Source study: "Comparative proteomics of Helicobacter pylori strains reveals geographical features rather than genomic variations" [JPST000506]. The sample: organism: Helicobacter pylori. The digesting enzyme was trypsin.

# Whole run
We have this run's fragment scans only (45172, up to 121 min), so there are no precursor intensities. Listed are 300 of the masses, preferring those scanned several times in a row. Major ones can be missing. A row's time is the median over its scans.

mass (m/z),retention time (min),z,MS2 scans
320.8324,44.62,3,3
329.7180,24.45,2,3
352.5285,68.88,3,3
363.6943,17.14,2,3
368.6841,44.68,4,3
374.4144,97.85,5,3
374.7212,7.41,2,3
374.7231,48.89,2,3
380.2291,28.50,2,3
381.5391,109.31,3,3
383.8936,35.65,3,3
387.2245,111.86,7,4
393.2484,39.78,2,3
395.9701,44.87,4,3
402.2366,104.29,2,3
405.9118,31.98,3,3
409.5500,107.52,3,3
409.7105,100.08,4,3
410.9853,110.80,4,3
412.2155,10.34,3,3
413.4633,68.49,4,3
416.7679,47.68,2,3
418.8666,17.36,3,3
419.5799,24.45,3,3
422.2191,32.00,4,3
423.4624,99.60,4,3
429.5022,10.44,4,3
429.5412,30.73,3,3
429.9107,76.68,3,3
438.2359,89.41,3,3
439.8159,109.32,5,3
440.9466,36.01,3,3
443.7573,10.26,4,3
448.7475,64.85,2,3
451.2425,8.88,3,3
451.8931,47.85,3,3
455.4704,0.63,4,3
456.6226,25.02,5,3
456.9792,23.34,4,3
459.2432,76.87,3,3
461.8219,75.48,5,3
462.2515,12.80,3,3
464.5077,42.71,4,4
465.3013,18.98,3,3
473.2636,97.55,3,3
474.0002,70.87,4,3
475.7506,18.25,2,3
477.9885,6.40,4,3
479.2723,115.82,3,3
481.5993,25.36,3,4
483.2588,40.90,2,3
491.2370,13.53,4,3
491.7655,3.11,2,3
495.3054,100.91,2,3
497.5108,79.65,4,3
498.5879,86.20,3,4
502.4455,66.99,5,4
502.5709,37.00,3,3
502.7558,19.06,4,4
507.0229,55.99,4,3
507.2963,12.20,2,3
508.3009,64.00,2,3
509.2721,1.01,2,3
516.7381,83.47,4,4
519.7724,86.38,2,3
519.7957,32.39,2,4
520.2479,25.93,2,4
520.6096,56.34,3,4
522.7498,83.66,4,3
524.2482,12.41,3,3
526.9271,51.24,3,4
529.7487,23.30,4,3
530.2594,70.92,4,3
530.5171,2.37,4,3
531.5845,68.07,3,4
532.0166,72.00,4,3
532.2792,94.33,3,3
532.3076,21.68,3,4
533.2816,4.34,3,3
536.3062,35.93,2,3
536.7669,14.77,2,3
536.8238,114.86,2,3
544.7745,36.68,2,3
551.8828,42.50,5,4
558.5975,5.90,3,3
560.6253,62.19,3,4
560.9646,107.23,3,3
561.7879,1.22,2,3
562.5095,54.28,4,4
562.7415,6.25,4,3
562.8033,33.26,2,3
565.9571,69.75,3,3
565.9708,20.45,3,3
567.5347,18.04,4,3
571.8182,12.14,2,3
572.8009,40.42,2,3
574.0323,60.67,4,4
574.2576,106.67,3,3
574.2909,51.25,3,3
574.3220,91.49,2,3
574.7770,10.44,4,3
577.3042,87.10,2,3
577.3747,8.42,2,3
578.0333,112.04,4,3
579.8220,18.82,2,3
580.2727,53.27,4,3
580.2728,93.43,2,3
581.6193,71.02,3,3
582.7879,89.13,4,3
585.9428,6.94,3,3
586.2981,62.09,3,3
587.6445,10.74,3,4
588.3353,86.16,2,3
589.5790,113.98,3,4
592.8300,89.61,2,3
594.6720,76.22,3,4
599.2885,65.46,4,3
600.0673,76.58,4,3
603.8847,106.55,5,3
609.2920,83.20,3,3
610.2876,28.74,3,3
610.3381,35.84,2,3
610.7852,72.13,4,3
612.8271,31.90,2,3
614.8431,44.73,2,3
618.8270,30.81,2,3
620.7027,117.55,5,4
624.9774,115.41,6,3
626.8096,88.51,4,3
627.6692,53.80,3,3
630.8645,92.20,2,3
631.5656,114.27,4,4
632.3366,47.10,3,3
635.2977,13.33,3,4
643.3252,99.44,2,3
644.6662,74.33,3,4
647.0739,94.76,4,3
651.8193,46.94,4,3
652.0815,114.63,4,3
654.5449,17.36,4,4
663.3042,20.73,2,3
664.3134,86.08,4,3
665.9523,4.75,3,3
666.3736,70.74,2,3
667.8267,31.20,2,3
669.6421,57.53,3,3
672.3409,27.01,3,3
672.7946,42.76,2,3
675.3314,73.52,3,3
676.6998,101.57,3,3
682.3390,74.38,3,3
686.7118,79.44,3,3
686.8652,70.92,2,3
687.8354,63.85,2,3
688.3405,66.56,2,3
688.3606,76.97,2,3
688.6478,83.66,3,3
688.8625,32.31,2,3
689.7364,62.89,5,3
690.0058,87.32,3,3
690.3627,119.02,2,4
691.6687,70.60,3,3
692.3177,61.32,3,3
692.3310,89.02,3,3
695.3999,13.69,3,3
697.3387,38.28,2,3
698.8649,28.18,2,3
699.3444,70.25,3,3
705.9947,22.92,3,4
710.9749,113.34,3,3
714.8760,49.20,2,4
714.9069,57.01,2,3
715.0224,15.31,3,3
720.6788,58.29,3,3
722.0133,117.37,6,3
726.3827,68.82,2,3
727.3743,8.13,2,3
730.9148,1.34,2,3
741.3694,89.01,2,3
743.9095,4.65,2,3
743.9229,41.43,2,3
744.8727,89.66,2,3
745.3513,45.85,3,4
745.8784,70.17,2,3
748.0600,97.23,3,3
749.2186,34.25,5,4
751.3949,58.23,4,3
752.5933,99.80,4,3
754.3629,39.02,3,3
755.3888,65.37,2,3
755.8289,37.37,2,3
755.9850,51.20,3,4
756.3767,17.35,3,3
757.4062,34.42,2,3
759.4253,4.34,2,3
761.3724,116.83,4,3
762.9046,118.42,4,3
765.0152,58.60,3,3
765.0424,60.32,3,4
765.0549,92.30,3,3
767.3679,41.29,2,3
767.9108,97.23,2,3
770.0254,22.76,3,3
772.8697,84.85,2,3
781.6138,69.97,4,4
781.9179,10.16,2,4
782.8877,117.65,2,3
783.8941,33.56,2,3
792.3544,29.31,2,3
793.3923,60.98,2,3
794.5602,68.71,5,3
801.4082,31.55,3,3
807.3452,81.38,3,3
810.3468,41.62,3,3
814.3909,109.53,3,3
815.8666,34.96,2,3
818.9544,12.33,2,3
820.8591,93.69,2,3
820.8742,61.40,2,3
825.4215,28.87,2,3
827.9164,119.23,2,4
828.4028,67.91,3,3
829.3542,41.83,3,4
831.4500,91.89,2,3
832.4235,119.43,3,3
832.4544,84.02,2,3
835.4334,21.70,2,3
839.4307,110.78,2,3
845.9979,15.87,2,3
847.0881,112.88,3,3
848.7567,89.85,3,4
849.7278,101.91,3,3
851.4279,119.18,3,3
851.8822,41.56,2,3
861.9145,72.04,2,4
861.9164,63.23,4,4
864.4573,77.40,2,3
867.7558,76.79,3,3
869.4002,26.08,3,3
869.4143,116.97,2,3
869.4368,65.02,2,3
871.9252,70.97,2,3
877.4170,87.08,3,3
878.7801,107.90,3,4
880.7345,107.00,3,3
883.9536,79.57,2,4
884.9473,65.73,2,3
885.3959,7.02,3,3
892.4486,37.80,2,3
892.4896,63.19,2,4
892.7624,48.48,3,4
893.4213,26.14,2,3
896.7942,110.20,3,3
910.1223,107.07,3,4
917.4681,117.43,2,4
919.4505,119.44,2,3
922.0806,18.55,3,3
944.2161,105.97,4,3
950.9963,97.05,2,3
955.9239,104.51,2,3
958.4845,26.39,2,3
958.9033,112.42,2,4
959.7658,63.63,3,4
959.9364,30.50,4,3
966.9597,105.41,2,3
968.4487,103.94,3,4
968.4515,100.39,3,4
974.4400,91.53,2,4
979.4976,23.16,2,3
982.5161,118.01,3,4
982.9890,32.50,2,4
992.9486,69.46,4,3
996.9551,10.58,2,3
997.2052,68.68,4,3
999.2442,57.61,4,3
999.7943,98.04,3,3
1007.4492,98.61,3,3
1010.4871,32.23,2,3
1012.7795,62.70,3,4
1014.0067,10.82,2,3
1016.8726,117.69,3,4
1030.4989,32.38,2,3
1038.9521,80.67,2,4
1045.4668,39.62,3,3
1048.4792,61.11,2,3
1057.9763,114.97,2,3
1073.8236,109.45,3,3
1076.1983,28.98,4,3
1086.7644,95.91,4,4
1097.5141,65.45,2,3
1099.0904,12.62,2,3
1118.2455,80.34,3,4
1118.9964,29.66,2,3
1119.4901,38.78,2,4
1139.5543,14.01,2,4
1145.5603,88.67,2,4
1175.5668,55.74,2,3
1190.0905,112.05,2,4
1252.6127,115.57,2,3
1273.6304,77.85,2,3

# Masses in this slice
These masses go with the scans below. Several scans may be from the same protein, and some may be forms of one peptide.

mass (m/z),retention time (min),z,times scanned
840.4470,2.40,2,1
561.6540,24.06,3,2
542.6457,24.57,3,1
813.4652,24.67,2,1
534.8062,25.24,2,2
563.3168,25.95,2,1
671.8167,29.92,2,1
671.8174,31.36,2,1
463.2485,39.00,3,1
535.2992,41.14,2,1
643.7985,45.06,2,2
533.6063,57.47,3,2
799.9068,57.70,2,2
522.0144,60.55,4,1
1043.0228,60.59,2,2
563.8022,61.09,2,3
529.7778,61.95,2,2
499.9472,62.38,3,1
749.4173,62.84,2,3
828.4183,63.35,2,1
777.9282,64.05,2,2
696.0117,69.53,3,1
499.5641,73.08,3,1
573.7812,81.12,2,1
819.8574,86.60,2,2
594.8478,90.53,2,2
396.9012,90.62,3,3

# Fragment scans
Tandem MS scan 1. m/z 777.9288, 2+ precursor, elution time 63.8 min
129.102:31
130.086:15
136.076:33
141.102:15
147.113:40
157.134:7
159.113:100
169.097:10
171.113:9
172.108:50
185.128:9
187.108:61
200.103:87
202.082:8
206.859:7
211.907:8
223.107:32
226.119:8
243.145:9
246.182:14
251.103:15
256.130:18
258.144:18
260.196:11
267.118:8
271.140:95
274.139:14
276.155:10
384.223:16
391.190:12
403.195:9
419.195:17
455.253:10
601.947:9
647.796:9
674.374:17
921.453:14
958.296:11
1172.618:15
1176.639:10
Possible sequences:
#1 (cam)-AAALANAQLGLIDEK: 75%
#2 something unlisted: 25%
From: a variant or close relative of Aspartate ammonia-lyase (aspA, P56149), if the peptide is right
Fragment ions: 129.102 (y1-H2O), 130.086 (y1-NH3), 147.113 (y1), 157.134 (AL-CO internal), 171.113 (LG internal), 172.108 (a2), 185.128 (AL internal), 200.103 (b2), 243.145 (a3), 258.144 (y2-H2O), 271.140 (b3), 276.155 (y2), 384.223 (b4), 674.374 (y6)

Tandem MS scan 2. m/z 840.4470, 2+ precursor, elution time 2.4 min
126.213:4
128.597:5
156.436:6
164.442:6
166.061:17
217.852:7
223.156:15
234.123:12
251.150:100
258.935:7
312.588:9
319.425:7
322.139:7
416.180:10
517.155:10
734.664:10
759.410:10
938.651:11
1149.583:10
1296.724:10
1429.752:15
Possible sequences:
#1 HLLGTDDQARDVLAR: 50%
#2 something unlisted: 50%
From: ABC transporter permease (HG562_01515, A0AAE7PA84), if the peptide is right
Fragment ions: 223.156 (a2), 251.150 (b2), 1429.752 (y13)

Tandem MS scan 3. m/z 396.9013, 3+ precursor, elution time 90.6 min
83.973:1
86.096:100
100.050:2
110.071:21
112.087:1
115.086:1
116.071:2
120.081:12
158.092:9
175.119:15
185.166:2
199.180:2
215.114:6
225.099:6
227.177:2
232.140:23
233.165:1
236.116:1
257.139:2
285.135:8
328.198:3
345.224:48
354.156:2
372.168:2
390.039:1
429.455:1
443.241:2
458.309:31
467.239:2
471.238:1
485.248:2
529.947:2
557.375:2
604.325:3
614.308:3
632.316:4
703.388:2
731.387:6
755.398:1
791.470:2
Possible sequences:
#1 LFHSFVILGR: 99%
From: Aspartate ammonia-lyase (aspA, P56149)
Fragment ions: 86.096 (imm L/I), 110.071 (imm H), 112.087 (imm R-NH3), 120.081 (imm F), 158.092 (y1-NH3), 175.119 (y1), 199.180 (IL-CO internal), 215.114 (y2-NH3), 225.099 (HS internal), 227.177 (IL internal), 232.140 (y2), 233.165 (a2), 257.139 (FH-CO internal), 285.135 (FH internal), 328.198 (y3-NH3), 345.224 (y3), 354.156 (FHS-H2O internal), 372.168 (FHS internal), 458.309 (y4), 467.239 (b4-H2O), 471.238 (HSFV internal), 485.248 (b4), 557.375 (y5), 604.325 (a5), 614.308 (b5-H2O), 632.316 (b5), 703.388 (a6), 731.387 (b6), 791.470 (y7)

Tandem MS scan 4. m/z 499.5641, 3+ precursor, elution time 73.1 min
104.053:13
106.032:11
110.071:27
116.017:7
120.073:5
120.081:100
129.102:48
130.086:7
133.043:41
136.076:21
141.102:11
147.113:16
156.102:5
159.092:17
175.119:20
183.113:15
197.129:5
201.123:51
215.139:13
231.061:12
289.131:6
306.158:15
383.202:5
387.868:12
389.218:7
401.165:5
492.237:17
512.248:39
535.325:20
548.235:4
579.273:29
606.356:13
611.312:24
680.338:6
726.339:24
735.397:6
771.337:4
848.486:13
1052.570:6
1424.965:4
Possible sequences:
#1 RPEEVC(cam)FSWMR: 99%
From: Non-functional restriction endonuclease (AA973_02245, A0A1A9HD09)
Fragment ions: 104.053 (imm M), 120.081 (imm F), 133.043 (imm C(cam)), 159.092 (imm W), 175.119 (y1), 289.131 (y2-NH3), 306.158 (y2), 383.202 (b3), 492.237 (y3), 512.248 (b4), 579.273 (y4), 611.312 (b5), 726.339 (y5), 771.337 (b6)

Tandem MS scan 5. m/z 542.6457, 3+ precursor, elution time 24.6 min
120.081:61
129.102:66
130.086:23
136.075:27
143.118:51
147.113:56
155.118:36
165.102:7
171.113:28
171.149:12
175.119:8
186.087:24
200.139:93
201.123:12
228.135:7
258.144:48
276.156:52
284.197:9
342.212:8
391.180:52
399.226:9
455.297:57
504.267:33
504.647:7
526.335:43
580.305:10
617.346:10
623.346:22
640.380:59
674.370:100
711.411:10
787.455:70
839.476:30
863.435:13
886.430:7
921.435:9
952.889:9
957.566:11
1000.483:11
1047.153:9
Possible sequences:
#1 KAAALANAQLGLIDEK: 99%
From: a variant or close relative of Aspartate ammonia-lyase (aspA, P56149)
Fragment ions: 129.102 (y1-H2O), 130.086 (y1-NH3), 143.118 (LG-CO internal), 147.113 (y1), 171.113 (LG internal), 186.087 (AN internal), 200.139 (b2), 258.144 (y2-H2O), 276.156 (y2), 284.197 (LGL internal), 342.212 (b4), 391.180 (y3), 399.226 (GLID internal), 455.297 (b5), 504.267 (y4), 526.335 (b6), 617.346 (y5), 623.346 (b7-NH3), 640.380 (b7), 674.370 (y6), 711.411 (b8), 787.455 (y7), 839.476 (b9)

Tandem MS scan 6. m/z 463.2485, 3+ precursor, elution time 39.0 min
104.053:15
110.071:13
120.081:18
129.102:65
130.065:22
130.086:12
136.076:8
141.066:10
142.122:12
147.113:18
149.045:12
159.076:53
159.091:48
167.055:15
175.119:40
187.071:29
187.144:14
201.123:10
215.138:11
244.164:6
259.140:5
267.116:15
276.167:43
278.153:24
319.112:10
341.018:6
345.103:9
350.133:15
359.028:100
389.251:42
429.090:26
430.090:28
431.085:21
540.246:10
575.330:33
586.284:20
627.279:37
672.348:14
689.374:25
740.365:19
Possible sequences:
#1 IKDNDLNWITR: 98%
From: Non-functional restriction endonuclease (AA973_02245, A0A1A9HD09)
Fragment ions: 159.091 (imm W), 175.119 (y1), 259.140 (y2-NH3), 276.167 (y2), 345.103 (DND internal), 389.251 (y3), 575.330 (y4), 586.284 (b5), 672.348 (y5-NH3), 689.374 (y5)

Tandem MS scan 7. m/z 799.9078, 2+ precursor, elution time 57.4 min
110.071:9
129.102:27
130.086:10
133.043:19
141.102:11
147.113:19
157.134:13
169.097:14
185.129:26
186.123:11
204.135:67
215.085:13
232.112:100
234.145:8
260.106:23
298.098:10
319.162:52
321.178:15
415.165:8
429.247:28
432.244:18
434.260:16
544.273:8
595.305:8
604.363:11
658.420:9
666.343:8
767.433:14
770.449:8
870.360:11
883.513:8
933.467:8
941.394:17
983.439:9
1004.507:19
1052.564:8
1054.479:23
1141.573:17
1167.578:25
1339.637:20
Possible sequences:
#1 IAIC(cam)HAC(cam)DLLIDGK: 99%
From: Aspartate ammonia-lyase (aspA, P56149)
Fragment ions: 110.071 (imm H), 129.102 (y1-H2O), 130.086 (y1-NH3), 133.043 (imm C(cam)), 147.113 (y1), 157.134 (a2), 185.129 (b2), 186.123 (y2-H2O), 204.135 (y2), 298.098 (C(cam)H internal), 319.162 (y3), 432.244 (y4), 595.305 (b5), 658.420 (y6), 666.343 (b6), 933.467 (y8), 941.394 (b8), 1004.507 (y9), 1054.479 (b9), 1141.573 (y10), 1167.578 (b10)
Probable second peptide in the scan: C(cam)VGDDGEVYGIISSK, 2+, precursor 799.87. Ions: 234.145 (y2), 260.106 (b2), 321.178 (y3), 434.260 (y4), 604.363 (y6), 767.433 (y7), 1052.564 (y10), 1339.637 (y13)

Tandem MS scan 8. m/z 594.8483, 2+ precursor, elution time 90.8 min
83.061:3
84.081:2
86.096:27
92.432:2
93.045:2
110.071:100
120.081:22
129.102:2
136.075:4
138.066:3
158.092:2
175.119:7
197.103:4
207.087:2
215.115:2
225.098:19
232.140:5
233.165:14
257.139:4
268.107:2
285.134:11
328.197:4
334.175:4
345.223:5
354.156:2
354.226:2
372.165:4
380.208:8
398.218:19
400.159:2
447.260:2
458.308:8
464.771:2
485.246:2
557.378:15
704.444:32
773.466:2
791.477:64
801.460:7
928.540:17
Same neutral mass as scan 3, at another charge and at about the same time. Recurring here: scan 3's b4, y1, y2, y3, y4, y5 and y7.
Possible sequences:
#1 LFHSFVILGR: 99%
From: Aspartate ammonia-lyase (aspA, P56149)
Fragment ions: 86.096 (imm L/I), 110.071 (imm H), 120.081 (imm F), 158.092 (y1-NH3), 175.119 (y1), 197.103 (HS-CO internal), 207.087 (HS-H2O internal), 215.115 (y2-NH3), 225.098 (HS internal), 232.140 (y2), 233.165 (a2), 257.139 (FH-CO internal), 285.134 (FH internal), 328.197 (y3-NH3), 334.175 (SFV internal), 345.223 (y3), 354.156 (FHS-H2O internal), 372.165 (FHS internal), 380.208 (b3-H2O), 398.218 (b3), 447.260 (SFVI internal), 458.308 (y4), 464.771 (y8^2), 485.246 (b4), 557.378 (y5), 704.444 (y6), 773.466 (y7-H2O), 791.477 (y7), 928.540 (y8)

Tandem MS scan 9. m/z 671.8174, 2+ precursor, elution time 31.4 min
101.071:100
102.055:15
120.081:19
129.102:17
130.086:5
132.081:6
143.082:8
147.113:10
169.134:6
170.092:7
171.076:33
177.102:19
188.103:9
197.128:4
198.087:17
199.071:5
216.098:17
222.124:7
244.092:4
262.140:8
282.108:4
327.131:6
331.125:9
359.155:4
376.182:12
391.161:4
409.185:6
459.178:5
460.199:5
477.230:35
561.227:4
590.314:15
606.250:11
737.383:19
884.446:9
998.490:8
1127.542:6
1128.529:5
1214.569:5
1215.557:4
Possible sequences:
#1 (cam)-ASENFFITNDK: 90%
From: Aspartate ammonia-lyase (aspA, P56149)
Fragment ions: 101.071 (a1), 102.055 (imm E), 120.081 (imm F), 129.102 (y1-H2O), 130.086 (y1-NH3), 147.113 (y1), 188.103 (a2), 198.087 (b2-H2O), 216.098 (b2), 244.092 (EN internal), 262.140 (y2), 327.131 (b3-H2O), 331.125 (SEN internal), 359.155 (y3-NH3), 376.182 (y3), 391.161 (ENF internal), 409.185 (NFF internal), 459.178 (b4), 460.199 (y4-NH3), 477.230 (y4), 590.314 (y5), 606.250 (b5), 737.383 (y6), 884.446 (y7), 998.490 (y8), 1127.542 (y9), 1214.569 (y10)

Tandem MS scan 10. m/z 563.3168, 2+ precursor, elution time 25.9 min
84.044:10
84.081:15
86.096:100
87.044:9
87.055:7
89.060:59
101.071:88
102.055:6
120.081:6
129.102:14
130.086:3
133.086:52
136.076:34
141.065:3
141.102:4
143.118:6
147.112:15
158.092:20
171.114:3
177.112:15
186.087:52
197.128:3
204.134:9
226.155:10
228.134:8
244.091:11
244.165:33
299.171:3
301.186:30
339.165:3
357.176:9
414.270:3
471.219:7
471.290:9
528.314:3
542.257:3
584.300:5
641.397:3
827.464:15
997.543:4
Possible sequences:
#1 (cam)-AGLNEINLPK: 70%
#2 something unlisted: 30%
From: Aspartate ammonia-lyase (aspA, P56149), if the peptide is right
Fragment ions: 84.044 (imm E-H2O), 84.081 (imm K-NH3), 86.096 (imm L/I), 87.055 (imm N), 101.071 (a1), 102.055 (imm E), 129.102 (y1-H2O), 130.086 (y1-NH3), 143.118 (GL-CO internal), 147.112 (y1), 158.092 (a2), 171.114 (GL internal), 186.087 (b2), 226.155 (y2-H2O), 228.134 (LN internal), 244.091 (NE internal), 244.165 (y2), 299.171 (b3), 339.165 (LNE-H2O internal), 357.176 (LNE internal), 471.219 (NEIN internal), 471.290 (y4), 542.257 (b5), 827.464 (y7)

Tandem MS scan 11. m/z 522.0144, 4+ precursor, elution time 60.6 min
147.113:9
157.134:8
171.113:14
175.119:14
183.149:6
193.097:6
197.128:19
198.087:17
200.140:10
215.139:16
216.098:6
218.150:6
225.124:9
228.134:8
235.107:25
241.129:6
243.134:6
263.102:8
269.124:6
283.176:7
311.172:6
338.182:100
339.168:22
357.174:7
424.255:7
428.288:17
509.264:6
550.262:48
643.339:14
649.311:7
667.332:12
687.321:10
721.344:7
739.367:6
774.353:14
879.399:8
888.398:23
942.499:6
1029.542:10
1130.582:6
Possible sequences:
#1 ELNLGGTAIGTGINSHPDYR: 90%
From: Aspartate ammonia-lyase (aspA, P56149)
Fragment ions: 175.119 (y1), 198.087 (GGT-H2O internal), 200.140 (LN-CO internal), 215.139 (a2), 216.098 (GGT internal), 225.124 (b2-H2O), 228.134 (LN internal), 243.134 (b2), 338.182 (y2), 339.168 (b3-H2O), 357.174 (b3), 550.262 (y4), 687.321 (y5), 739.367 (b8-NH3), 774.353 (y6), 888.398 (y7)
Probable second peptide in the scan: AVDFTSTEFHPLAK, 3+, precursor 521.60. Ions: 147.113 (y1), 171.113 (b2), 218.150 (y2), 428.288 (y4), 942.499 (y8), 1029.542 (y9), 1130.582 (y10)

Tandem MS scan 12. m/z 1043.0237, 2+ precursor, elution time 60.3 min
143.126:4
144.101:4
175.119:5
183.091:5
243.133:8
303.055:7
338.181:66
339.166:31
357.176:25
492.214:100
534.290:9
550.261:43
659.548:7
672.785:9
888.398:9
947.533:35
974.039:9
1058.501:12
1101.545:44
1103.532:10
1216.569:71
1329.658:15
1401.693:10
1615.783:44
Same neutral mass as scan 11, at another charge and at about the same time. Recurring here: scan 11's b2, b3, y1, y2, y4 and y7.
Possible sequences:
#1 ELNLGGTAIGTGINSHPDYR: 99%
From: Aspartate ammonia-lyase (aspA, P56149)
Fragment ions: 175.119 (y1), 243.133 (b2), 338.181 (y2), 339.166 (b3-H2O), 357.176 (b3), 550.261 (y4), 888.398 (y7), 1058.501 (y9), 1216.569 (y11), 1329.658 (y12), 1615.783 (y16)

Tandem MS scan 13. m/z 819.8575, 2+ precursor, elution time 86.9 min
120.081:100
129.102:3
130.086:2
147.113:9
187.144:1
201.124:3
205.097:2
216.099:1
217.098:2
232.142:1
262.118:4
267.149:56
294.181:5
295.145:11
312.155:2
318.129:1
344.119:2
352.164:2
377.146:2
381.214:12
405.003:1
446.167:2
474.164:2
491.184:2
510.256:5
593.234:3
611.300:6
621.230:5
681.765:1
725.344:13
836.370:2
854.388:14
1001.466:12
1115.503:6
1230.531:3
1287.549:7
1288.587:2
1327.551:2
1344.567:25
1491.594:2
Possible sequences:
#1 FFGGDNFENTESFK: 99%
From: Non-functional restriction endonuclease (AA973_02245, A0A1A9HD09)
Fragment ions: 120.081 (imm F), 129.102 (y1-H2O), 130.086 (y1-NH3), 147.113 (y1), 205.097 (FG internal), 216.099 (NT internal), 262.118 (NF internal), 267.149 (a2), 294.181 (y2), 295.145 (b2), 318.129 (TES internal), 344.119 (GGDN internal), 352.164 (b3), 377.146 (DNF internal), 381.214 (y3), 510.256 (y4), 611.300 (y5), 621.230 (b6-NH3), 725.344 (y6), 836.370 (y7-H2O), 854.388 (y7), 1001.466 (y8), 1115.503 (y9), 1230.531 (y10), 1287.549 (y11), 1327.551 (y12-NH3), 1344.567 (y12)

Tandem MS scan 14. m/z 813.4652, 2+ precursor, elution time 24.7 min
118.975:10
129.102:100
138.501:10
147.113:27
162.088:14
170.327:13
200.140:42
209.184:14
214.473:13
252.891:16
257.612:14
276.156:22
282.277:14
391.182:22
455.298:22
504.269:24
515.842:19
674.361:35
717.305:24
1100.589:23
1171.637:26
The same neutral mass as scan 5, in a different charge state and at about the same time. Shared peaks include scan 5's b2, b5, y1, y2, y3 and y4.
Possible sequences:
#1 KAAALANAQLGLIDEK: 99%
From: a variant or close relative of Aspartate ammonia-lyase (aspA, P56149)
Fragment ions: 129.102 (y1-H2O), 147.113 (y1), 200.140 (b2), 276.156 (y2), 391.182 (y3), 455.298 (b5), 504.269 (y4), 1100.589 (y10), 1171.637 (y11)

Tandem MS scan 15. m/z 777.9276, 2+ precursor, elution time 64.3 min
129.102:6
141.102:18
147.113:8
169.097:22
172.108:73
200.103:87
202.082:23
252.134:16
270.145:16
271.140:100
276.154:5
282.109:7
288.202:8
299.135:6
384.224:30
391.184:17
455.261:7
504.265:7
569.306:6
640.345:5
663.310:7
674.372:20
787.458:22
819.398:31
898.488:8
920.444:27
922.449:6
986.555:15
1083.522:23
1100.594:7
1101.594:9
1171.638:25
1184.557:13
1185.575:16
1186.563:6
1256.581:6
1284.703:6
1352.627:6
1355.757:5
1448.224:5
Compared with scan 5, this peptide measures about 71.07 Da lighter. The peaks in common include scan 5's y1, y2, y3, y4, y6 and y7. Shifted by that mass: that scan's b4 to 271.140 (b3 here), b5 to 384.224 (b4 here), b6 to 455.261 (b5 here), b7 to 569.306 (b6 here), b8 to 640.345 (b7 here).
Possible sequences:
#1 (cam)-AAALANAQLGLIDEK: 70%
#2 something unlisted: 30%
From: a variant or close relative of Aspartate ammonia-lyase (aspA, P56149), if the peptide is right
Fragment ions: 129.102 (y1-H2O), 147.113 (y1), 172.108 (a2), 200.103 (b2), 271.140 (b3), 276.154 (y2), 384.224 (b4), 391.184 (y3), 455.261 (b5), 504.265 (y4), 569.306 (b6), 640.345 (b7), 674.372 (y6), 787.458 (y7), 898.488 (y8-NH3), 986.555 (y9), 1100.594 (y10), 1101.594 (y10+i), 1171.638 (y11), 1284.703 (y12), 1355.757 (y13)

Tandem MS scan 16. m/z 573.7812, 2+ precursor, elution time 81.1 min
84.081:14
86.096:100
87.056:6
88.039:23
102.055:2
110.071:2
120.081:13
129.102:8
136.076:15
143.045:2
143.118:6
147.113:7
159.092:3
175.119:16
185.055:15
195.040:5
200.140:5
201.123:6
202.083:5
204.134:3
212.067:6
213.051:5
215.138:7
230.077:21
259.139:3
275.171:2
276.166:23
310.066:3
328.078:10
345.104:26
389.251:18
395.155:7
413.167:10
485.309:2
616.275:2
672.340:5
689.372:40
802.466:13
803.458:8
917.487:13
Compared with scan 6, this peptide measures about 241.18 Da lighter. The peaks in common include scan 6's y1, y2, y3 and y5. Moved by the same mass: scan 6's b5 to 345.104 (b3 here).
Possible sequences:
#1 DNDLNWITR: 99%
From: Non-functional restriction endonuclease (AA973_02245, A0A1A9HD09)
Fragment ions: 86.096 (imm L/I), 87.056 (imm N), 88.039 (a1), 159.092 (imm W), 175.119 (y1), 202.083 (a2), 212.067 (b2-H2O), 213.051 (b2-NH3), 215.138 (IT internal), 230.077 (b2), 259.139 (y2-NH3), 276.166 (y2), 328.078 (b3-NH3), 345.104 (b3), 389.251 (y3), 672.340 (y5-NH3), 689.372 (y5), 917.487 (y7)

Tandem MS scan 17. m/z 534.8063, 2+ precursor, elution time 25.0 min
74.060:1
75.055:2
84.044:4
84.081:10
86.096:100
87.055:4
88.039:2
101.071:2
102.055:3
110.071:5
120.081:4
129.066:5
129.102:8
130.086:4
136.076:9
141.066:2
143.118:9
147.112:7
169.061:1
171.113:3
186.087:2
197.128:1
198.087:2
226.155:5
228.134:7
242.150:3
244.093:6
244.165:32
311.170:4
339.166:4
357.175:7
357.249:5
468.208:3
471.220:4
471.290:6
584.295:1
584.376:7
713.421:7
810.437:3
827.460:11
Possible sequences:
#1 AGLNEINLPK: 99%
From: Aspartate ammonia-lyase (aspA, P56149)
Fragment ions: 84.044 (imm E-H2O), 84.081 (imm K-NH3), 86.096 (imm L/I), 87.055 (imm N), 101.071 (a2), 102.055 (imm E), 129.066 (b2), 129.102 (y1-H2O), 130.086 (y1-NH3), 143.118 (GL-CO internal), 147.112 (y1), 171.113 (GL internal), 226.155 (y2-H2O), 228.134 (LN internal), 242.150 (b3), 244.093 (NE internal), 244.165 (y2), 339.166 (b4-NH3), 357.175 (LNE internal), 357.249 (y3), 468.208 (b5-NH3), 471.220 (NEIN internal), 471.290 (y4), 584.376 (y5), 713.421 (y6), 810.437 (y7-NH3), 827.460 (y7)

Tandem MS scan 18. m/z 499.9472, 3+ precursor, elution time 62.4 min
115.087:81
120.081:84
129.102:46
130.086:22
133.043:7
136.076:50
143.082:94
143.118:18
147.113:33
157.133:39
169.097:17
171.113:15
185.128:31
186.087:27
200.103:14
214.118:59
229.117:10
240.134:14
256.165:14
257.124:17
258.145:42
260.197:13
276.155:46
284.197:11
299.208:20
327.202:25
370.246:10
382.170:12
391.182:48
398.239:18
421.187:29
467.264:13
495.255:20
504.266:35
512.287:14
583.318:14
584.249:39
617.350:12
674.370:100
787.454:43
Against scan 5, the neutral mass is about 128.10 Da lighter. The peaks in common include that scan's y1, y2, y3, y4, y5, y6 and y7. Shifted by that mass: that scan's b4 to 214.118 (b3 here), b5 to 327.202 (b4 here), b6 to 398.239 (b5 here), b7 to 512.287 (b6 here), b8 to 583.318 (b7 here).
Possible sequences:
#1 AAALANAQLGLIDEK: 99%
From: a variant or close relative of Aspartate ammonia-lyase (aspA, P56149)
Fragment ions: 115.087 (a2), 129.102 (y1-H2O), 130.086 (y1-NH3), 143.082 (b2), 143.118 (LG-CO internal), 147.113 (y1), 157.133 (AL-CO internal), 171.113 (LG internal), 185.128 (AL internal), 186.087 (AN internal), 200.103 (AQ internal), 214.118 (b3), 229.117 (ID internal), 256.165 (AAL internal), 257.124 (ANA internal), 258.145 (y2-H2O), 276.155 (y2), 284.197 (LGL internal), 299.208 (a4), 327.202 (b4), 370.246 (a5), 391.182 (y3), 398.239 (b5), 495.255 (b6-NH3), 504.266 (y4), 512.287 (b6), 583.318 (b7), 617.350 (y5), 674.370 (y6), 787.454 (y7)

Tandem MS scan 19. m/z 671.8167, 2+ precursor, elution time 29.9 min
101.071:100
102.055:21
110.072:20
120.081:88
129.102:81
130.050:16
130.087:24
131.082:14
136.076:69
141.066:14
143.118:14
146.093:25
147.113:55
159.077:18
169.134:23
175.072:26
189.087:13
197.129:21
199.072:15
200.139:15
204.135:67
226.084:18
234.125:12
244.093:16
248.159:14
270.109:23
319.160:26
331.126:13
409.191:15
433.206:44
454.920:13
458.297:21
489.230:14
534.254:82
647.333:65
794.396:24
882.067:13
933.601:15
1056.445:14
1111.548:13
Possible sequences:
#1 ASENFFITND(cam)K: 75%
#2 something unlisted: 25%
From: Aspartate ammonia-lyase (aspA, P56149), if the peptide is right
Fragment ions: 102.055 (imm E), 120.081 (imm F), 129.102 (y1-H2O), 130.087 (y1-NH3), 131.082 (a2), 141.066 (b2-H2O), 147.113 (y1), 159.077 (b2), 270.109 (b3-H2O), 319.160 (y2), 331.126 (SEN internal), 433.206 (y3), 534.254 (y4), 647.333 (y5), 794.396 (y6)

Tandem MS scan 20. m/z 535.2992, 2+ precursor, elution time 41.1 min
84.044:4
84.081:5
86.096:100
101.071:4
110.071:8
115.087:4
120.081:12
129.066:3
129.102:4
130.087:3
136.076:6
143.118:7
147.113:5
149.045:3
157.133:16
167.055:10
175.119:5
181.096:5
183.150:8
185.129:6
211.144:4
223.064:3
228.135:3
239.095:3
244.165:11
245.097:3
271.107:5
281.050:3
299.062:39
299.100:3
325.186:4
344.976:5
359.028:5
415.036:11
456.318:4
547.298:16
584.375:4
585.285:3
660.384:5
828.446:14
Against scan 17, the neutral mass is about 0.99 Da heavier. Shared peaks include that scan's b2, y1, y2 and y5. Moved by the same mass: scan 17's y7 to 828.446.
Possible sequences:
#1 AGLN(deam)EINLPK: 65%
#2 something unlisted: 35%
From: Aspartate ammonia-lyase (aspA, P56149), if the peptide is right
Fragment ions: 84.044 (imm E-H2O), 84.081 (imm K-NH3), 86.096 (imm L/I), 101.071 (a2), 129.066 (b2), 129.102 (y1-H2O), 130.087 (y1-NH3), 147.113 (y1), 244.165 (y2), 325.186 (NLP internal), 584.375 (y5), 828.446 (y7)

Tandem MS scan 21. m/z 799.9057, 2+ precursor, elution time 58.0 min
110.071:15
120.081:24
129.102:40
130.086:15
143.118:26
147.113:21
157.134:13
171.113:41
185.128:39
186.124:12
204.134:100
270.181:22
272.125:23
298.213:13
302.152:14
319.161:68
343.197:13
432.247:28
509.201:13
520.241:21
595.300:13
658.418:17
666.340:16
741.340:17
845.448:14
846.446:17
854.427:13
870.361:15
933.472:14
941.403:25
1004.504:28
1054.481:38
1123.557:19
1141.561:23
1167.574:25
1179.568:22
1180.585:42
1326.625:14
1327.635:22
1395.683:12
The same precursor as scan 7. The peaks in common include that scan's y1, y2, y3, y4, y6, y8, y9 and y10.
Possible sequences:
#1 IAIC(cam)HAC(cam)DLLIDGK: 99%
From: Aspartate ammonia-lyase (aspA, P56149)
Fragment ions: 110.071 (imm H), 129.102 (y1-H2O), 130.086 (y1-NH3), 147.113 (y1), 157.134 (a2), 185.128 (b2), 186.124 (y2-H2O), 204.134 (y2), 298.213 (b3), 319.161 (y3), 432.247 (y4), 595.300 (b5), 658.418 (y6), 666.340 (b6), 933.472 (y8), 941.403 (b8), 1004.504 (y9), 1054.481 (b9), 1123.557 (y10-H2O), 1141.561 (y10), 1167.574 (b10), 1395.683 (b12)

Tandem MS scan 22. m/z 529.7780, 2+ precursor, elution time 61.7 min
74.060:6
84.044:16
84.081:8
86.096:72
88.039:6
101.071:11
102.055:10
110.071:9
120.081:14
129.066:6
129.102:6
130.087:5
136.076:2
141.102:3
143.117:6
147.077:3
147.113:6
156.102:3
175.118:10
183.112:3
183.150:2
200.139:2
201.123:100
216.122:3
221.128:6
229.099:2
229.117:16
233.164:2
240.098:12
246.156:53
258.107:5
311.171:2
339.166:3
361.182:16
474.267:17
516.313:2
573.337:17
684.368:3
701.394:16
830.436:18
Possible sequences:
#1 DIEQVLDAR: 99%
From: Aspartate ammonia-lyase (aspA, P56149)
Fragment ions: 84.044 (imm E-H2O), 86.096 (imm L/I), 88.039 (a1), 101.071 (imm Q), 102.055 (imm E), 175.118 (y1), 201.123 (a2), 229.117 (b2), 240.098 (EQ-H2O internal), 246.156 (y2), 258.107 (EQ internal), 361.182 (y3), 474.267 (y4), 573.337 (y5), 684.368 (y6-NH3), 701.394 (y6), 830.436 (y7)

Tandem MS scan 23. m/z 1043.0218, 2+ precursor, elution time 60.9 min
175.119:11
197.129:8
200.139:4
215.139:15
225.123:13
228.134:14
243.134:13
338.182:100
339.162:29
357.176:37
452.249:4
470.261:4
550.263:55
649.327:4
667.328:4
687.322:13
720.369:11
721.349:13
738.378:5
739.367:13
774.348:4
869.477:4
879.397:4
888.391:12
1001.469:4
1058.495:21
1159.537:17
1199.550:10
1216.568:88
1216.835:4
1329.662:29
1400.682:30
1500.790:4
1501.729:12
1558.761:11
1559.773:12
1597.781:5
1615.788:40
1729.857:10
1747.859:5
Same neutral mass as scan 11, at another charge and at about the same time. The peaks in common include scan 11's b2, b3, y1, y2, y4, y5, y6 and y7.
Possible sequences:
#1 ELNLGGTAIGTGINSHPDYR: 99%
From: Aspartate ammonia-lyase (aspA, P56149)
Fragment ions: 175.119 (y1), 200.139 (LN-CO internal), 215.139 (a2), 225.123 (b2-H2O), 228.134 (LN internal), 243.134 (b2), 338.182 (y2), 339.162 (b3-H2O), 357.176 (b3), 452.249 (b4-H2O), 470.261 (b4), 550.263 (y4), 667.328 (b7-H2O), 687.322 (y5), 738.378 (b8-H2O), 739.367 (b8-NH3), 774.348 (y6), 869.477 (b9), 888.391 (y7), 1001.469 (y8), 1058.495 (y9), 1159.537 (y10), 1199.550 (y11-NH3), 1216.568 (y11), 1329.662 (y12), 1400.682 (y13), 1501.729 (y14), 1558.761 (y15), 1559.773 (y15+i), 1597.781 (y16-H2O), 1615.788 (y16), 1729.857 (b18-H2O), 1747.859 (b18)

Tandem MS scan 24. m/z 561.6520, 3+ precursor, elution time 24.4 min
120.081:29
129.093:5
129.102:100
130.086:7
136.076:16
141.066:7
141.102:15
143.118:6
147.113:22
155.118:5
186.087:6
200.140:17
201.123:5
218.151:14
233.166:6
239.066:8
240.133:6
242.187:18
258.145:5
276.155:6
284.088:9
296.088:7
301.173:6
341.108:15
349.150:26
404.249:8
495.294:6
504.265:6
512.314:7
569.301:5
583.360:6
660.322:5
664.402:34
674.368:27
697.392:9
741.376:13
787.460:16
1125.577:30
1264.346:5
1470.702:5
Relative to scan 14, this peptide measures about 57.02 Da heavier. Recurring here: that scan's y1, y2 and y4. Shifted by that mass: that scan's b5 to 512.314.
Possible sequences:
#1 (cam)-KAAALANAQLGLIDEK: 55%
#2 something unlisted: 45%
From: a variant or close relative of Aspartate ammonia-lyase (aspA, P56149), if the peptide is right
Fragment ions: 120.081 (b2-H2O^2), 129.102 (y1-H2O), 130.086 (y1-NH3), 147.113 (y1), 240.133 (b2-NH3), 258.145 (y2-H2O), 276.155 (y2), 495.294 (b5-NH3), 504.265 (y4), 512.314 (b5), 583.360 (b6), 674.368 (y6), 697.392 (b7), 787.460 (y7)

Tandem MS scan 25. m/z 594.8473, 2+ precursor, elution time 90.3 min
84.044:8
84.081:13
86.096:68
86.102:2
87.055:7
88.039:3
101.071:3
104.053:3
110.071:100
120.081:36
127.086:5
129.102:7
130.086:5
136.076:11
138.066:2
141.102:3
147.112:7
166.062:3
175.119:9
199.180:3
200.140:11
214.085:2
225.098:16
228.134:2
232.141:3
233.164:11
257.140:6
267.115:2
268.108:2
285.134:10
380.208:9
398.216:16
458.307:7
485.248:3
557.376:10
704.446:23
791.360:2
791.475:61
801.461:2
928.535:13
The same precursor as scan 8. Recurring here: that scan's b4, y1, y2, y4, y5, y6, y7 and y8.
Possible sequences:
#1 LFHSFVILGR: 99%
From: Aspartate ammonia-lyase (aspA, P56149)
Fragment ions: 86.096 (imm L/I), 110.071 (imm H), 120.081 (imm F), 175.119 (y1), 225.098 (HS internal), 232.141 (y2), 233.164 (a2), 257.140 (FH-CO internal), 285.134 (FH internal), 380.208 (b3-H2O), 398.216 (b3), 458.307 (y4), 485.248 (b4), 557.376 (y5), 704.446 (y6), 791.475 (y7), 928.535 (y8)

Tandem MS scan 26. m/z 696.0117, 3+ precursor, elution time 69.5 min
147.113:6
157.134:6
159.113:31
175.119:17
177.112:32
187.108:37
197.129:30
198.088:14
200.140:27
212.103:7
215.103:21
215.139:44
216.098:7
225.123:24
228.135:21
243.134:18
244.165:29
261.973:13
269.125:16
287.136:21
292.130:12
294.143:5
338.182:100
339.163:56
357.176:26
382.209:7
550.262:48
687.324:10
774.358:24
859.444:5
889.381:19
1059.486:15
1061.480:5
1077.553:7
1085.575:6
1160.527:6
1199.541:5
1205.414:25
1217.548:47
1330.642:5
Compared with scan 12, the neutral mass is about 0.98 Da heavier. Shared peaks include that scan's b2, b3, y1, y2 and y4. Shifted by that mass: that scan's y7 to 889.381, y9 to 1059.486, y11 to 1217.548, y12 to 1330.642.
Possible sequences:
#1 ELNLGGTAIGTGIN(deam)SHPDYR: 99%
From: Aspartate ammonia-lyase (aspA, P56149)
Fragment ions: 175.119 (y1), 198.088 (GGT-H2O internal), 200.140 (LN-CO internal), 215.139 (a2), 216.098 (GGT internal), 225.123 (b2-H2O), 228.135 (LN internal), 243.134 (b2), 287.136 (GGTA internal), 338.182 (y2), 339.163 (b3-H2O), 357.176 (b3), 550.262 (y4), 687.324 (y5), 774.358 (y6), 889.381 (y7), 1059.486 (y9), 1160.527 (y10), 1199.541 (y11-H2O), 1217.548 (y11), 1330.642 (y12)

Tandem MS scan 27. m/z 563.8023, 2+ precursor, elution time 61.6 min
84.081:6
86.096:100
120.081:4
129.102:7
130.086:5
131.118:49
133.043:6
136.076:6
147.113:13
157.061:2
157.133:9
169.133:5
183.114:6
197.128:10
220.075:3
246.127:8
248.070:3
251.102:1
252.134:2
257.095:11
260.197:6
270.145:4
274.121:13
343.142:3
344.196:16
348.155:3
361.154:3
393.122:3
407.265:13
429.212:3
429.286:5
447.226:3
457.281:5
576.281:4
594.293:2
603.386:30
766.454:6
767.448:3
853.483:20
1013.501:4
Possible sequences:
#1 LC(cam)SYPVFIK: 99%
From: Aspartate ammonia-lyase (aspA, P56149)
Fragment ions: 84.081 (imm K-NH3), 86.096 (imm L/I), 120.081 (imm F), 129.102 (y1-H2O), 130.086 (y1-NH3), 133.043 (imm C(cam)), 136.076 (imm Y), 147.113 (y1), 169.133 (PV-CO internal), 197.128 (PV internal), 220.075 (C(cam)S-CO internal), 246.127 (a2), 248.070 (C(cam)S internal), 251.102 (SY internal), 260.197 (y2), 274.121 (b2), 343.142 (b3-H2O), 344.196 (PVF internal), 348.155 (SYP internal), 361.154 (b3), 407.265 (y3), 447.226 (SYPV internal), 457.281 (PVFI internal), 603.386 (y5), 766.454 (y6), 853.483 (y7)

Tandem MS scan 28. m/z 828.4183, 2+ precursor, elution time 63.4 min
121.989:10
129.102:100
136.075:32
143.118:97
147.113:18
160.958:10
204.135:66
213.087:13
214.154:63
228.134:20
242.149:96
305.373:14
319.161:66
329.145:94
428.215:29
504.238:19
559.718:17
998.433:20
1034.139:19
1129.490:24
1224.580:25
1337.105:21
Possible sequences:
#1 (cam)-IAIC(cam)HAC(cam)DLLIDGK: 30%
#2 something unlisted: 70%
From: Aspartate ammonia-lyase (aspA, P56149), if the peptide is right
Fragment ions: 129.102 (y1-H2O), 143.118 (a1), 147.113 (y1), 204.135 (y2), 214.154 (a2), 242.149 (b2), 319.161 (y3), 1224.580 (b10)

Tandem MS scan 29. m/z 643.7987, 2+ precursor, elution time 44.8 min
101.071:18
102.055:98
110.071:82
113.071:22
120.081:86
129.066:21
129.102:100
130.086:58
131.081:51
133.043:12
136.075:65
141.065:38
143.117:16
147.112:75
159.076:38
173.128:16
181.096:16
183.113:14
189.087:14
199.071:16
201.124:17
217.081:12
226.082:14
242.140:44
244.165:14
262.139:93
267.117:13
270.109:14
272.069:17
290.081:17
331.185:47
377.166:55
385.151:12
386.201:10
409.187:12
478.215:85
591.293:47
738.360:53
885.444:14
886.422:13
Possible sequences:
#1 ASENFFITN(deam)DK: 99%
From: Aspartate ammonia-lyase (aspA, P56149)
Fragment ions: 102.055 (imm E), 120.081 (imm F), 129.102 (y1-H2O), 130.086 (y1-NH3), 131.081 (a2), 141.065 (b2-H2O), 147.112 (y1), 159.076 (b2), 189.087 (SE-CO internal), 199.071 (SE-H2O internal), 217.081 (SE internal), 262.139 (y2), 270.109 (b3-H2O), 377.166 (y3), 409.187 (NFF internal), 478.215 (y4), 591.293 (y5), 738.360 (y6), 885.444 (y7)

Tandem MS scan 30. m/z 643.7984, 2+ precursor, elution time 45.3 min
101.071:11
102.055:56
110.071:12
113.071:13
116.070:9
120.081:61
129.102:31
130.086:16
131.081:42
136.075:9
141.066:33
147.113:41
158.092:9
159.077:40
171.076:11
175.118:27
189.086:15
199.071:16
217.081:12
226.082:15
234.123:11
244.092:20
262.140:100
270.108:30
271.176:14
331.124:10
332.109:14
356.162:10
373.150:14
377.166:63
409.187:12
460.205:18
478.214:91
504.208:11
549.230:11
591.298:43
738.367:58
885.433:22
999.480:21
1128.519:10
Same precursor as scan 29. Recurring here: scan 29's b2, y1, y2, y3, y4, y5, y6 and y7.
Possible sequences:
#1 ASENFFITN(deam)DK: 99%
From: Aspartate ammonia-lyase (aspA, P56149)
Fragment ions: 102.055 (imm E), 120.081 (imm F), 129.102 (y1-H2O), 130.086 (y1-NH3), 131.081 (a2), 141.066 (b2-H2O), 147.113 (y1), 159.077 (b2), 189.086 (SE-CO internal), 199.071 (SE-H2O internal), 217.081 (SE internal), 226.082 (EN-H2O internal), 244.092 (EN internal), 262.140 (y2), 270.108 (b3-H2O), 331.124 (SEN internal), 332.109 (TN(deam)D internal), 377.166 (y3), 409.187 (NFF internal), 460.205 (y4-H2O), 478.214 (y4), 549.230 (b5), 591.298 (y5), 738.367 (y6), 885.433 (y7), 999.480 (y8), 1128.519 (y9)

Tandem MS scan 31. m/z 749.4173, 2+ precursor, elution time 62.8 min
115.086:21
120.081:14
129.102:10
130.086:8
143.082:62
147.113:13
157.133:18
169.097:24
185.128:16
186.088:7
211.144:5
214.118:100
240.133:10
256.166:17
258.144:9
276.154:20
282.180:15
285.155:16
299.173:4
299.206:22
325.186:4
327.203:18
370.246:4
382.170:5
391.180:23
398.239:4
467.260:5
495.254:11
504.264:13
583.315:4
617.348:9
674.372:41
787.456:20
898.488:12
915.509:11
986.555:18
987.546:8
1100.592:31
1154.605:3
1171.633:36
Same neutral mass as scan 18, in a different charge state and at about the same time. Shared peaks include scan 18's b7, y1, y2, y3, y4, y5, y6 and y7.
Possible sequences:
#1 AAALANAQLGLIDEK: 99%
From: a variant or close relative of Aspartate ammonia-lyase (aspA, P56149)
Fragment ions: 115.086 (a2), 129.102 (y1-H2O), 130.086 (y1-NH3), 143.082 (b2), 147.113 (y1), 157.133 (AL-CO internal), 185.128 (AL internal), 186.088 (AN internal), 214.118 (b3), 256.166 (AAL internal), 258.144 (y2-H2O), 276.154 (y2), 299.173 (LAN internal), 299.206 (a4), 327.203 (b4), 370.246 (a5), 391.180 (y3), 398.239 (b5), 495.254 (b6-NH3), 504.264 (y4), 583.315 (b7), 617.348 (y5), 674.372 (y6), 787.456 (y7), 898.488 (y8-NH3), 915.509 (y8), 986.555 (y9), 1100.592 (y10), 1154.605 (y11-NH3), 1171.633 (y11)

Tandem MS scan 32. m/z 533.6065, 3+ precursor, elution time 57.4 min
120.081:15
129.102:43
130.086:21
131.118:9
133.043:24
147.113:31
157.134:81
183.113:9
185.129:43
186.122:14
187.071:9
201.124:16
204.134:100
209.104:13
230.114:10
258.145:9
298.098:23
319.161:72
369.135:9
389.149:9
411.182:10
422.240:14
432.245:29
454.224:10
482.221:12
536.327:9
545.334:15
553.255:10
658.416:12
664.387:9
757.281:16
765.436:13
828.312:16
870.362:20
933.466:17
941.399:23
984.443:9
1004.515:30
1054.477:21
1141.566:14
Same neutral mass as scan 21, at another charge. Recurring here: scan 21's y1, y2, y3, y4, y6, y8, y9 and y10.
Possible sequences:
#1 IAIC(cam)HAC(cam)DLLIDGK: 99%
From: Aspartate ammonia-lyase (aspA, P56149)
Fragment ions: 129.102 (y1-H2O), 130.086 (y1-NH3), 133.043 (imm C(cam)), 147.113 (y1), 157.134 (a2), 185.129 (b2), 186.122 (y2-H2O), 204.134 (y2), 209.104 (HA internal), 298.098 (C(cam)H internal), 319.161 (y3), 369.135 (C(cam)HA internal), 389.149 (C(cam)DL internal), 411.182 (IC(cam)H internal), 432.245 (y4), 482.221 (AIC(cam)H internal), 545.334 (y5), 658.416 (y6), 933.466 (y8), 941.399 (b8), 1004.515 (y9), 1054.477 (b9), 1141.566 (y10)

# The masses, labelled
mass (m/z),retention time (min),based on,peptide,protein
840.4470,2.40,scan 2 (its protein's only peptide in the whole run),HLLGTDDQARDVLAR (only a guess),"ABC transporter permease (A0AAE7PA84), if the peptide is right (rests on one peptide)"
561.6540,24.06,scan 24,(cam)-KAAALANAQLGLIDEK (uncertain),"a variant or close relative of aspA, if the peptide is right"
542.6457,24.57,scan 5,KAAALANAQLGLIDEK,a variant or close relative of aspA
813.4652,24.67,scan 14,KAAALANAQLGLIDEK,a variant or close relative of aspA
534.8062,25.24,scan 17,AGLNEINLPK,aspA
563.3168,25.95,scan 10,(cam)-AGLNEINLPK (uncertain),"aspA, if the peptide is right"
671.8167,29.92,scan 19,ASENFFITND(cam)K (uncertain),"aspA, if the peptide is right"
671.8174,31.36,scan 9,(cam)-ASENFFITNDK,aspA
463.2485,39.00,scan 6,IKDNDLNWITR,Non-functional restriction endonuclease (A0A1A9HD09)
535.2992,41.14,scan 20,AGLN(deam)EINLPK (uncertain),"aspA, if the peptide is right"
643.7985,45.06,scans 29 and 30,ASENFFITN(deam)DK,aspA
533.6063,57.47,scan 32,IAIC(cam)HAC(cam)DLLIDGK,aspA
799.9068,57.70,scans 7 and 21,IAIC(cam)HAC(cam)DLLIDGK,aspA
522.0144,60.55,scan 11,ELNLGGTAIGTGINSHPDYR,aspA
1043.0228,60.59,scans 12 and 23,ELNLGGTAIGTGINSHPDYR,aspA
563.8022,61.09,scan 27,LC(cam)SYPVFIK,aspA
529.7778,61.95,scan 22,DIEQVLDAR,aspA
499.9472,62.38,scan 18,AAALANAQLGLIDEK,a variant or close relative of aspA
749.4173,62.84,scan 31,AAALANAQLGLIDEK,a variant or close relative of aspA
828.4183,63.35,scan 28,(cam)-IAIC(cam)HAC(cam)DLLIDGK (only a guess),"aspA, if the peptide is right"
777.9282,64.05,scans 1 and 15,(cam)-AAALANAQLGLIDEK (uncertain),"a variant or close relative of aspA, if the peptide is right"
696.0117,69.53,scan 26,ELNLGGTAIGTGIN(deam)SHPDYR,aspA
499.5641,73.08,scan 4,RPEEVC(cam)FSWMR,Non-functional restriction endonuclease (A0A1A9HD09)
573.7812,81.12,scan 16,DNDLNWITR,Non-functional restriction endonuclease (A0A1A9HD09)
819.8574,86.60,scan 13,FFGGDNFENTESFK,Non-functional restriction endonuclease (A0A1A9HD09)
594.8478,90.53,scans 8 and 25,LFHSFVILGR,aspA
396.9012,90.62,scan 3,LFHSFVILGR,aspA

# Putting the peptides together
- Scans 3, 5, 7, 8, 9, 11, 12, 14, 17, 18, 21, 22, 23, 25, 26, 27, 29, 30, 31 and 32: 9 peptides of Aspartate ammonia-lyase (aspA, P56149) or of its close relatives. Scans 1, 10, 15, 19, 20, 24 and 28 may belong here too.
- Scans 4, 6, 13 and 16: 4 peptides of Non-functional restriction endonuclease (AA973_02245, A0A1A9HD09). These scans cover residues 20-30, 55-68 and 134-144 of its 173 residues.